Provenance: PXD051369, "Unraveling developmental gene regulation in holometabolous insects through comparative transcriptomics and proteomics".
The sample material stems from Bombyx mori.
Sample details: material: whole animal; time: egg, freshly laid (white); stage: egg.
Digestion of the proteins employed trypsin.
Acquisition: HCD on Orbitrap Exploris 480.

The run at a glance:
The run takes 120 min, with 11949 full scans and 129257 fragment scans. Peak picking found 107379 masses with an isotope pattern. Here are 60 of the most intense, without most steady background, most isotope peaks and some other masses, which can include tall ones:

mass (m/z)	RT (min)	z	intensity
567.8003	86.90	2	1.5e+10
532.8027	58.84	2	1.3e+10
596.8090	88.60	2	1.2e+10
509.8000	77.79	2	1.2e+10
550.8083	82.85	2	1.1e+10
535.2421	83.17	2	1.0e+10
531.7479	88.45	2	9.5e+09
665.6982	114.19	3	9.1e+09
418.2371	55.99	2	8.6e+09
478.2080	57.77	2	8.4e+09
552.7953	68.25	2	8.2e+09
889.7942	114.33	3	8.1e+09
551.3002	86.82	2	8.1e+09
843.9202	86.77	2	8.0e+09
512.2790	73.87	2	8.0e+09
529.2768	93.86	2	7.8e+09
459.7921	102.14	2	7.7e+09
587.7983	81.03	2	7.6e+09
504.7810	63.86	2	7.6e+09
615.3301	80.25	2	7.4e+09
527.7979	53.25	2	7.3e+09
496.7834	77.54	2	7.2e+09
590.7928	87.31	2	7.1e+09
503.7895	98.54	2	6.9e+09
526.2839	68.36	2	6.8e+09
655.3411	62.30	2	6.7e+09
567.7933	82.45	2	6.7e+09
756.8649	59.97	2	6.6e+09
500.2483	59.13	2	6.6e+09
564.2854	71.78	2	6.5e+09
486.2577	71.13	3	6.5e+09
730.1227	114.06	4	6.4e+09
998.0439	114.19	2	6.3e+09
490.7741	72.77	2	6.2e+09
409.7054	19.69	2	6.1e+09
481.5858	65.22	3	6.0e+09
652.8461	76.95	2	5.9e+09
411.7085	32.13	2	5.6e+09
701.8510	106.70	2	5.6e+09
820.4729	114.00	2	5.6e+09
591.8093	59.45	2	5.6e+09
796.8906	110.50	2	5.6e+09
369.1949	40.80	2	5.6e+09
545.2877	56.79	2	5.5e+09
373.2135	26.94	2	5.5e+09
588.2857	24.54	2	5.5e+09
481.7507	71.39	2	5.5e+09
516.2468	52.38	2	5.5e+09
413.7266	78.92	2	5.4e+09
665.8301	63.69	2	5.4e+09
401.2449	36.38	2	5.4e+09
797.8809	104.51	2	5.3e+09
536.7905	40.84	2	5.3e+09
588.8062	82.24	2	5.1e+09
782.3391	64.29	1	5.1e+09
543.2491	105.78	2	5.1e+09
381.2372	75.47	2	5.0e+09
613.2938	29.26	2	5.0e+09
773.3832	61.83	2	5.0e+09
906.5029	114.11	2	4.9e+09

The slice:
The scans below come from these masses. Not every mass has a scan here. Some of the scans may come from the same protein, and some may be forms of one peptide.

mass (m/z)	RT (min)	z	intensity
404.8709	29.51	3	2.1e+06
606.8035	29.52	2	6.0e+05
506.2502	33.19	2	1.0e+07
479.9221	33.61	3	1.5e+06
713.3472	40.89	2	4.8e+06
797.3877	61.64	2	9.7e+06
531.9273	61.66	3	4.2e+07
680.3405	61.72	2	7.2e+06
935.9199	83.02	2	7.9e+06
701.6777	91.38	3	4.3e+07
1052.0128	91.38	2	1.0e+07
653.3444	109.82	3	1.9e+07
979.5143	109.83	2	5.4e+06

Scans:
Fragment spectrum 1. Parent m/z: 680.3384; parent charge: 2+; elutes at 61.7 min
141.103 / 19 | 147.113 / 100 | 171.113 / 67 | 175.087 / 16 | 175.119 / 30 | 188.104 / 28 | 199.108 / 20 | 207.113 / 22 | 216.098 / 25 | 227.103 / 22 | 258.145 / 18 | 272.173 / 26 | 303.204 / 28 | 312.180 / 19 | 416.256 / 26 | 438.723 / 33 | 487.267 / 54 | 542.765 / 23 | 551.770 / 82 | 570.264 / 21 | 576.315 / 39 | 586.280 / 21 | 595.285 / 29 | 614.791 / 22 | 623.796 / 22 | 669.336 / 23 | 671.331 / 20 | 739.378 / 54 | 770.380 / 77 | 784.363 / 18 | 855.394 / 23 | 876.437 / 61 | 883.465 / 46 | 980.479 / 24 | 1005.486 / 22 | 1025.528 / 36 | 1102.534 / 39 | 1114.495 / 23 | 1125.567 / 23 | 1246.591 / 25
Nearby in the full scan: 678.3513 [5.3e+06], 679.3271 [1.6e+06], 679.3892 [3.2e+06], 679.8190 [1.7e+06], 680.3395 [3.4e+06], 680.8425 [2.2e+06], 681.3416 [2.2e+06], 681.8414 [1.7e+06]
Fragment ions: 770.38 is y6; 883.47 is y7; 175.12 is y1; 669.34 is y5; 1125.57 is y10; 207.11 is a2; 570.26 is y4; 671.33 is p-18(2+); 312.18 is y2
Top hit: FSGGQITVEEHR, 0.99
From: Tryptophan--tRNA ligase, cytoplasmic (A0A8R1WEP8)

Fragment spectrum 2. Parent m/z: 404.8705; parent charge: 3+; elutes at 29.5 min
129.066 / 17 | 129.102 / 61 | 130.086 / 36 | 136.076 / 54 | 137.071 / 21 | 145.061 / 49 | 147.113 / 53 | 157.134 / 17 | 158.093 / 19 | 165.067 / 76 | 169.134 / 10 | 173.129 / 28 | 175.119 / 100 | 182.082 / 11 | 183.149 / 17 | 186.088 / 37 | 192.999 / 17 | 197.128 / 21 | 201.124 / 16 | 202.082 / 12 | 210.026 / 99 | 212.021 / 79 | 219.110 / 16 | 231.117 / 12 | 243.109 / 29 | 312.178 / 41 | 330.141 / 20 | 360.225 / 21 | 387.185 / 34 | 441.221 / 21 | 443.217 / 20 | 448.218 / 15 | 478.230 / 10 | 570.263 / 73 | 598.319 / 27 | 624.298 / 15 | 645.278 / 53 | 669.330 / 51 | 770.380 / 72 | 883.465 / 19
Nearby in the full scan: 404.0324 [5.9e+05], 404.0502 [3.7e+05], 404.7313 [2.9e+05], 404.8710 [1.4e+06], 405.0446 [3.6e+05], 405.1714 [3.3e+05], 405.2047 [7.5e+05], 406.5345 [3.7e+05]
Against scan 1, the neutral mass is about 147.07 Da lighter. The peaks in common include scan 1's y1, y2, y4, y5, y6 and y7.
Fragment ions: 175.12 is y1; 570.26 is y4; 770.38 is y6; 669.33 is y5; 145.06 is b2; 312.18 is y2; 243.11 is internal GGQ; 441.22 is y3; 330.14 is b4; 883.47 is y7; 158.09 is y1-17; 202.08 is b3
Top hit: SGGQITVEEHR, 0.99
From: Tryptophan--tRNA ligase, cytoplasmic (A0A8R1WEP8)

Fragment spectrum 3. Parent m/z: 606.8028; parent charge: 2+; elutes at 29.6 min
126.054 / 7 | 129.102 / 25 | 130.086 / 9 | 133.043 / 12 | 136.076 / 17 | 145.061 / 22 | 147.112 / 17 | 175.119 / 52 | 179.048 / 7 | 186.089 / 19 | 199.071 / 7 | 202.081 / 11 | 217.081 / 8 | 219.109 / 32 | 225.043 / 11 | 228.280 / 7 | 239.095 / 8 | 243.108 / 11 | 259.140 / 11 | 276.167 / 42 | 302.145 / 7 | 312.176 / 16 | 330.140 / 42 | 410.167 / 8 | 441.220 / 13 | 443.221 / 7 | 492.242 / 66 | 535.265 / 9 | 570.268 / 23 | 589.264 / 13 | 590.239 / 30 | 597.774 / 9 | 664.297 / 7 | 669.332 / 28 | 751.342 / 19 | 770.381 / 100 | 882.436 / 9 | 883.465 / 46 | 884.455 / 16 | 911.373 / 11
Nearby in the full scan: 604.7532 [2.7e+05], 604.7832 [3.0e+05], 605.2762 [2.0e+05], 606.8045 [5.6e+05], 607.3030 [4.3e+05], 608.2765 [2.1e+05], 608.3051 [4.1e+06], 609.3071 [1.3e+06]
Same neutral mass as scan 2, at another charge and at about the same time. The peaks in common include scan 2's b4, y1, y2, y3, y4, y5, y6 and y7.
Fragment ions: 770.38 is y6; 175.12 is y1; 883.47 is y7; 330.14 is b4; 669.33 is y5; 570.27 is y4; 145.06 is b2; 186.09 is internal GQ; 312.18 is y2; 441.22 is y3; 202.08 is b3; 243.11 is internal GGQ; 443.22 is b5; 302.15 is a4
Top hit: SGGQITVEEHR, 0.99
From: Tryptophan--tRNA ligase, cytoplasmic (A0A8R1WEP8)

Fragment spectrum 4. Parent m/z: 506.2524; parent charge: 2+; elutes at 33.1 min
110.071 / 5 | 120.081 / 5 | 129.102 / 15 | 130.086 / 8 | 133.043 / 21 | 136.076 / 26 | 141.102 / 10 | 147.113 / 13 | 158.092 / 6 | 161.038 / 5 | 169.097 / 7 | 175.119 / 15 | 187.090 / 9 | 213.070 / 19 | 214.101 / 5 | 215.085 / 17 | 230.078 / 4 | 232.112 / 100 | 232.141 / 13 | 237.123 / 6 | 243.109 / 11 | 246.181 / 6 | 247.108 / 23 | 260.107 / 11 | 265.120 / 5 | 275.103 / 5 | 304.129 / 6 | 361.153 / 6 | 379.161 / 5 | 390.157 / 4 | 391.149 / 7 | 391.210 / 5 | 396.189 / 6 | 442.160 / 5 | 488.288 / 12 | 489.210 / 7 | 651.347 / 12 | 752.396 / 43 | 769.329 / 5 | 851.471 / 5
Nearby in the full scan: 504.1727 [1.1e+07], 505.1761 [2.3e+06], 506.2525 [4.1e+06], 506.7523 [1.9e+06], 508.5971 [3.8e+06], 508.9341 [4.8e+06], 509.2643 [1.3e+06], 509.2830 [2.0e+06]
Fragment ions: 232.11 is a2; 752.40 is y6; 136.08 is immonium Y; 247.11 is internal TY-18; 133.04 is a1; 129.10 is y1-18; 147.11 is y1; 651.35 is y5; 488.29 is y4; 260.11 is b2; 243.11 is internal NQ; 130.09 is y1-17; 237.12 is internal TY-28; 361.15 is b3; 246.18 is y2; 265.12 is internal TY; 379.16 is internal TYN; 851.47 is y7
Top hit: C(+57.02)VTYNQVK, 0.99
From: Tryptophan--tRNA ligase, cytoplasmic (A0A8R1WEP8)

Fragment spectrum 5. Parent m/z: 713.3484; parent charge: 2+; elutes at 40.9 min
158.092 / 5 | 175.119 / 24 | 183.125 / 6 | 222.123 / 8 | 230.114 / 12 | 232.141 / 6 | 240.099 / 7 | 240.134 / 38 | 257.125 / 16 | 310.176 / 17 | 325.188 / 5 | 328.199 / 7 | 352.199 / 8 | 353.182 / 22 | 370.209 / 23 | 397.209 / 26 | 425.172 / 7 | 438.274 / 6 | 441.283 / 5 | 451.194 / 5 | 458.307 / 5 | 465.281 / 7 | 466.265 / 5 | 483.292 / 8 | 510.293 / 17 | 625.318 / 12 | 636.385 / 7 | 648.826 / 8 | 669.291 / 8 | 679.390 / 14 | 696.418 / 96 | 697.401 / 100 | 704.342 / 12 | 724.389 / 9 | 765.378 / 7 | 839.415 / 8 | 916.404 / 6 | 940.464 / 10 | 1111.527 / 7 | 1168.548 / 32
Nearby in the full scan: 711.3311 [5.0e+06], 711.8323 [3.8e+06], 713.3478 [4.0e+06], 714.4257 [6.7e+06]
Fragment ions: 240.13 is b2-18; 1168.55 is y11; 397.21 is y3; 310.18 is y2; 510.29 is y4; 704.34 is p-18(2+); 625.32 is y5; 940.46 is y8; 724.39 is y6; 648.83 is y12(2+); 839.42 is y7; 1111.53 is y10; 916.40 is b9
Top hit: EKGGNTDVDISYK, 0.99
From: Tryptophan--tRNA ligase, cytoplasmic (A0A8R1WEP8)

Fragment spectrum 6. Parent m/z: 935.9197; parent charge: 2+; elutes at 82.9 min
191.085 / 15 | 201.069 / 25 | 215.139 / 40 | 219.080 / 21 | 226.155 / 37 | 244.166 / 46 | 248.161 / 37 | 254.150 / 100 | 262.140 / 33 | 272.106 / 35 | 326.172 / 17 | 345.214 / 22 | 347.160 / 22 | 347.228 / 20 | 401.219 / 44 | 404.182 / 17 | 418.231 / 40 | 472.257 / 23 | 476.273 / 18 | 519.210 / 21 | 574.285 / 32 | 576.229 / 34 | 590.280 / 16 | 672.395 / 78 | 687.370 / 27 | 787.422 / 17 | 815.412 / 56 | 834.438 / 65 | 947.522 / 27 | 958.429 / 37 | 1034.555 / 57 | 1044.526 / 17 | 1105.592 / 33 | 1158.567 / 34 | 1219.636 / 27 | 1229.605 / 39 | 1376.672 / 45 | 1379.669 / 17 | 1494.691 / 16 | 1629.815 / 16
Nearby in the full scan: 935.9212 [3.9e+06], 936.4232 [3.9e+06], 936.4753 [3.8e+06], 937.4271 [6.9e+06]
Fragment ions: 834.44 is y7; 1034.56 is y9; 244.17 is y2; 226.16 is y2-18; 272.11 is b3-18; 1105.59 is y10; 574.29 is y5; 687.37 is y6; 1219.64 is y11; 947.52 is y8; 201.07 is b2-18; 345.21 is y3; 219.08 is b2; 1379.67 is y12; 1494.69 is y13; 191.09 is a2
Top hit: MSASDC(+57.02)NASIFLNDTPK, 0.99
From: Tryptophan--tRNA ligase, cytoplasmic (A0A8R1WEP8)

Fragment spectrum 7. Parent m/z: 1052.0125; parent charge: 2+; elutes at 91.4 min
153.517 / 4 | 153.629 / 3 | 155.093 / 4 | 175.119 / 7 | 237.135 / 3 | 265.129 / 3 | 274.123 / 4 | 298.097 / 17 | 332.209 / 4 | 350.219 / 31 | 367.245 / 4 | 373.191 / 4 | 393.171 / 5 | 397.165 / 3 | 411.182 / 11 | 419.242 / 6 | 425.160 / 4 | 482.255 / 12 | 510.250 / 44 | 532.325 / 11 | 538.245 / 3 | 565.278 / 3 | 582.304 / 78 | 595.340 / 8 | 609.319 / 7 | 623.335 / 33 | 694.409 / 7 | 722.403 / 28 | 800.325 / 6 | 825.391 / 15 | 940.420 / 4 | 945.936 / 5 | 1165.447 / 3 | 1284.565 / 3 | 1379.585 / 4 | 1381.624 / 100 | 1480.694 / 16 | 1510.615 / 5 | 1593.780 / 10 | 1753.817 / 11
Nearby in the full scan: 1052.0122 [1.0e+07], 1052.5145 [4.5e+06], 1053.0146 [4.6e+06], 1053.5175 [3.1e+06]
Fragment ions: 1381.62 is y11; 582.30 is y4; 510.25 is b4; 623.34 is b5; 350.22 is b3; 722.40 is b6; 298.10 is internal HC(+57.02); 1480.69 is y12; 825.39 is y6; 482.26 is a4; 1753.82 is y14; 411.18 is internal HC(+57.02)L; 1593.78 is y13; 595.34 is a5; 694.41 is a6; 175.12 is y1; 945.94 is y15(2+); 373.19 is internal C(+57.02)LV; 274.12 is internal C(+57.02)L; 332.21 is b3-18; 940.42 is y7; 565.28 is y4-17; 397.17 is internal VHC(+57.02); 237.14 is internal VH; 1284.57 is y10
Top hit: IVHC(+57.02)LVPC(+57.02)AIDQDPYFR, 0.99
From: Tryptophan--tRNA ligase, cytoplasmic (A0A8R1WEP8)

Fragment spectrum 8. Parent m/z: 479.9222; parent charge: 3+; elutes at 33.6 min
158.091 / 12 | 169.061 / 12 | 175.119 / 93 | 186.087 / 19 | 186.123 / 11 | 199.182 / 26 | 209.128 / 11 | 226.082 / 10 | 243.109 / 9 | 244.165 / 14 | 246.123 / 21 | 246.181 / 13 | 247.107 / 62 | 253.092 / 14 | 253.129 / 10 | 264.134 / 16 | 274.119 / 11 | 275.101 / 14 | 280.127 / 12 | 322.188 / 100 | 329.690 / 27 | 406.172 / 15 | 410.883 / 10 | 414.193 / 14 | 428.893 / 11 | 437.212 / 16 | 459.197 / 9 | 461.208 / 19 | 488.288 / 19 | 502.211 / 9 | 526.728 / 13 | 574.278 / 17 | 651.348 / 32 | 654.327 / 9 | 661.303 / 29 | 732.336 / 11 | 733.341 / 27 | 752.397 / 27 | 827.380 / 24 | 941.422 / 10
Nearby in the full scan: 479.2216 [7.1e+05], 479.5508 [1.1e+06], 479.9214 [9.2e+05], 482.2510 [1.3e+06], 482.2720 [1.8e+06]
Fragment ions: 651.35 is y5; 752.40 is y6; 488.29 is y4; 246.18 is y2; 654.33 is y10-17(2+)
Top hit: IQK(+57.02)C(+57.02)VTYNQVK, 0.25; alternatively (+57.02)-IQKC(+57.02)VTYNQVK, 0.15; alternatively other, 0.60
Positional isomers that this scan does not fully resolve.
From: Tryptophan--tRNA ligase, cytoplasmic (A0A8R1WEP8), if the peptide is right

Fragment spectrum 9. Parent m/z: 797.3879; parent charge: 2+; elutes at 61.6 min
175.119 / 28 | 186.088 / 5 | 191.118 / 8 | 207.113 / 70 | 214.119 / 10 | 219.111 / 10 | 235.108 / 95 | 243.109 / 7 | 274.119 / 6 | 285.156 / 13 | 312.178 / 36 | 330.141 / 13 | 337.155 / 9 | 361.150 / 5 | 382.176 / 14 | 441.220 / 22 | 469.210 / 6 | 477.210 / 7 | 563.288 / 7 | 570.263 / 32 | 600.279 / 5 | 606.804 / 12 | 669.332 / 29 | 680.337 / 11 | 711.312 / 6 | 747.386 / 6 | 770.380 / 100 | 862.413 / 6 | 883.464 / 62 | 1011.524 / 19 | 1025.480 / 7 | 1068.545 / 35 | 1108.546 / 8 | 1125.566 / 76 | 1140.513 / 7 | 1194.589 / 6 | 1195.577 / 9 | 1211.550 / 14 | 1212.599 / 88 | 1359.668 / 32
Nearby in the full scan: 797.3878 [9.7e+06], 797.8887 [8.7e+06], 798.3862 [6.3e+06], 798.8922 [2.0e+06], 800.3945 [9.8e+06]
Against scan 1, this peptide measures about 234.10 Da heavier. The peaks in common include scan 1's y1, y2, y4, y5, y6, y7 and y10.
Fragment ions: 770.38 is y6; 235.11 is b2; 1212.60 is y11; 1125.57 is y10; 207.11 is a2; 883.46 is y7; 312.18 is y2; 1068.55 is y9; 1359.67 is y12; 570.26 is y4; 669.33 is y5; 175.12 is y1; 441.22 is y3; 1011.52 is y8; 382.18 is b3; 330.14 is internal SGGQ; 606.80 is y11(2+); 680.34 is y12(2+); 219.11 is internal AF; 1195.58 is y11-17; 191.12 is internal AF-28; 1108.55 is y10-17; 243.11 is internal GGQ; 563.29 is y10(2+); 711.31 is b7; 1194.59 is y11-18; 469.21 is b4; 186.09 is internal GQ
Top hit: YAFSGGQITVEEHR, 0.99
From: Tryptophan--tRNA ligase, cytoplasmic (A0A8R1WEP8)

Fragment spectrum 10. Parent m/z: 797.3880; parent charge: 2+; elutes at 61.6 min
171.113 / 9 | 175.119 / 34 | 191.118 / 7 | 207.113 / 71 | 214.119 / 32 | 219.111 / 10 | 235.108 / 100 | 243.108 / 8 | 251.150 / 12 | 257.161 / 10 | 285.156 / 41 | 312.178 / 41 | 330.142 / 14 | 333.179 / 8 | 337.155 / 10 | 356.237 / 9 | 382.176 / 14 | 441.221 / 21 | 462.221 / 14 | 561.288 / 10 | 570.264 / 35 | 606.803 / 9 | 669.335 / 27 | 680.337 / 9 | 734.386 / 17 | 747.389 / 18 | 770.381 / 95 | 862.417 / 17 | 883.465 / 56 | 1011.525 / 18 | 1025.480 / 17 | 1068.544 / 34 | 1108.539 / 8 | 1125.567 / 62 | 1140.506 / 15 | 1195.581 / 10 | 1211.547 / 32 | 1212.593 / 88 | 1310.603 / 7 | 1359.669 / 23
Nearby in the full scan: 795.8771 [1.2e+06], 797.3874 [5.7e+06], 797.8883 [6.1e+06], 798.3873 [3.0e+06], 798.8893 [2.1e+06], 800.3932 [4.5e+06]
Same precursor as scan 9 and at about the same time. Shared peaks include that scan's y7, y8, y9, y10, y11, y11(2+), y12 and y12(2+).
Fragment ions: 235.11 is b2; 770.38 is y6; 1212.59 is y11; 207.11 is a2; 1125.57 is y10; 883.47 is y7; 312.18 is y2; 570.26 is y4; 175.12 is y1; 1068.54 is y9; 669.34 is y5; 1359.67 is y12; 441.22 is y3; 1011.53 is y8; 382.18 is b3; 330.14 is internal SGGQ; 1195.58 is y11-17; 219.11 is internal AF; 680.34 is y12(2+); 606.80 is y11(2+); 243.11 is internal GGQ; 1108.54 is y10-17; 191.12 is internal AF-28
Top hit: YAFSGGQITVEEHR, 0.99
From: Tryptophan--tRNA ligase, cytoplasmic (A0A8R1WEP8)

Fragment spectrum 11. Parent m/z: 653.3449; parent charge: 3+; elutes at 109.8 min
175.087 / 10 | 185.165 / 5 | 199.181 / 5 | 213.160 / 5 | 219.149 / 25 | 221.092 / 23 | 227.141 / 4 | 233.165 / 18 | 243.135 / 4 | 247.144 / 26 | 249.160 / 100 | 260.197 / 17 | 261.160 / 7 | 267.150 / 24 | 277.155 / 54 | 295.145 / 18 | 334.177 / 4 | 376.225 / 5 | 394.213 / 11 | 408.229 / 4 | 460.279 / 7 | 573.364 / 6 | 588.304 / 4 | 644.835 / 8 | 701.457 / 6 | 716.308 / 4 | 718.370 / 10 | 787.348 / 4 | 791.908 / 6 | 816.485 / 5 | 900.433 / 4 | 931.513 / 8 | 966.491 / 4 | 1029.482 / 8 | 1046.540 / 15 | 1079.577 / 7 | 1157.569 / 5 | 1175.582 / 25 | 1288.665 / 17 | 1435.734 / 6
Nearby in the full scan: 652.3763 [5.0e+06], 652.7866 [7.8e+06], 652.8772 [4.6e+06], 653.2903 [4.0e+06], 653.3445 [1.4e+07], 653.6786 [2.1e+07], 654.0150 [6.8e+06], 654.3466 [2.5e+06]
Fragment ions: 249.16 is a2; 277.16 is b2; 247.14 is internal VF; 219.15 is internal VF-28; 1175.58 is y10; 267.15 is internal FF-28; 233.17 is internal FL-28; 295.15 is internal FF; 1288.67 is y11; 260.20 is y2; 1046.54 is y9; 394.21 is internal VFF; 718.37 is y12(2+); 644.84 is y11(2+); 931.51 is y8; 261.16 is internal FL; 460.28 is y4; 701.46 is y6; 1435.73 is y12; 573.36 is y5; 791.91 is y13(2+); 185.17 is internal LV-28; 1157.57 is y10-18; 376.23 is b3; 816.49 is y7; 213.16 is internal LV; 243.14 is internal LE; 408.23 is internal FFL
Top hit: YLVFFLEDDDKLAEIK, 0.99
From: Tryptophan--tRNA ligase, cytoplasmic (A0A8R1WEP8)

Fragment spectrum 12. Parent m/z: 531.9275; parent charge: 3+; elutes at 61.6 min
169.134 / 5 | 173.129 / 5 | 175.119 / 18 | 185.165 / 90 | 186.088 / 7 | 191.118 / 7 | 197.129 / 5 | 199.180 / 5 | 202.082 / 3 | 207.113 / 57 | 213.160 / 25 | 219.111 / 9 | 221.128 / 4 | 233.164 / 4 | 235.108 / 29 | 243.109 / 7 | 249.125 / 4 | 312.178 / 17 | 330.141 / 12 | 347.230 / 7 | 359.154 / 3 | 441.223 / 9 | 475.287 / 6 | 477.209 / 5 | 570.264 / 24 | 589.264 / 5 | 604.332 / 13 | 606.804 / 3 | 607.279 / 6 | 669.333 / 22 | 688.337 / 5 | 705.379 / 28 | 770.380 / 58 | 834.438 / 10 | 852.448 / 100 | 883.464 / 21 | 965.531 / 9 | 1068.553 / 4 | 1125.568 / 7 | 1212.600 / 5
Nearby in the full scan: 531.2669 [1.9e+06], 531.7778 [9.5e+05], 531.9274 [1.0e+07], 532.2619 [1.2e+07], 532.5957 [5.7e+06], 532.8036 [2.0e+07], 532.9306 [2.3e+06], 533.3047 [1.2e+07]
Same neutral mass as scan 9, in a different charge state and at about the same time. The peaks in common include that scan's y4, y5, y6, y7, y9, y10, y11 and y11(2+).
Fragment ions: 770.38 is y6; 207.11 is a2; 235.11 is b2; 570.26 is y4; 669.33 is y5; 883.46 is y7; 175.12 is y1; 312.18 is y2; 330.14 is internal SGGQ; 441.22 is y3; 219.11 is internal AF; 243.11 is internal GGQ; 1125.57 is y10; 186.09 is internal GQ; 191.12 is internal AF-28; 1212.60 is y11; 1068.55 is y9; 606.80 is y11(2+); 202.08 is internal SGG
Top hit: YAFSGGQITVEEHR, 0.99
From: Tryptophan--tRNA ligase, cytoplasmic (A0A8R1WEP8)
Likely co-fragmented peptide: VIFTEQTVK, charge 2, m/z 532.80; its peaks: 213.16 is b2; 347.23 is y3; 475.29 is y4; 604.33 is y5; 705.38 is y6; 852.45 is y7; 965.53 is y8

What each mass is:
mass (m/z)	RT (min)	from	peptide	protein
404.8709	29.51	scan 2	SGGQITVEEHR	Tryptophan--tRNA ligase, cytoplasmic (A0A8R1WEP8)
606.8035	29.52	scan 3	SGGQITVEEHR	Tryptophan--tRNA ligase, cytoplasmic (A0A8R1WEP8)
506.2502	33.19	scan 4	C(+57.02)VTYNQVK	Tryptophan--tRNA ligase, cytoplasmic (A0A8R1WEP8)
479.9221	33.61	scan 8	IQK(+57.02)C(+57.02)VTYNQVK (only a guess)	Tryptophan--tRNA ligase, cytoplasmic (A0A8R1WEP8), if the peptide is right
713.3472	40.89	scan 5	EKGGNTDVDISYK	Tryptophan--tRNA ligase, cytoplasmic (A0A8R1WEP8)
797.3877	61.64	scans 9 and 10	YAFSGGQITVEEHR	Tryptophan--tRNA ligase, cytoplasmic (A0A8R1WEP8)
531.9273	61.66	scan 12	YAFSGGQITVEEHR	Tryptophan--tRNA ligase, cytoplasmic (A0A8R1WEP8)
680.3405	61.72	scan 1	FSGGQITVEEHR	Tryptophan--tRNA ligase, cytoplasmic (A0A8R1WEP8)
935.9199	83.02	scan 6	MSASDC(+57.02)NASIFLNDTPK	Tryptophan--tRNA ligase, cytoplasmic (A0A8R1WEP8)
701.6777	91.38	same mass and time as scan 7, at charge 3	IVHC(+57.02)LVPC(+57.02)AIDQDPYFR	Tryptophan--tRNA ligase, cytoplasmic (A0A8R1WEP8)
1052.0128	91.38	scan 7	IVHC(+57.02)LVPC(+57.02)AIDQDPYFR	Tryptophan--tRNA ligase, cytoplasmic (A0A8R1WEP8)
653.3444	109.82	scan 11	YLVFFLEDDDKLAEIK	Tryptophan--tRNA ligase, cytoplasmic (A0A8R1WEP8)
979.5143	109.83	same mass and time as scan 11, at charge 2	YLVFFLEDDDKLAEIK	Tryptophan--tRNA ligase, cytoplasmic (A0A8R1WEP8)

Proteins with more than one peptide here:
- Scans 1, 2, 3, 4, 5, 6, 7, 9, 10, 11 and 12: 8 peptides of Tryptophan--tRNA ligase, cytoplasmic (A0A8R1WEP8). These scans cover residues 190-197, 234-250, 282-298 and 307-349 of its 400 residues. Scan 8 may belong here too.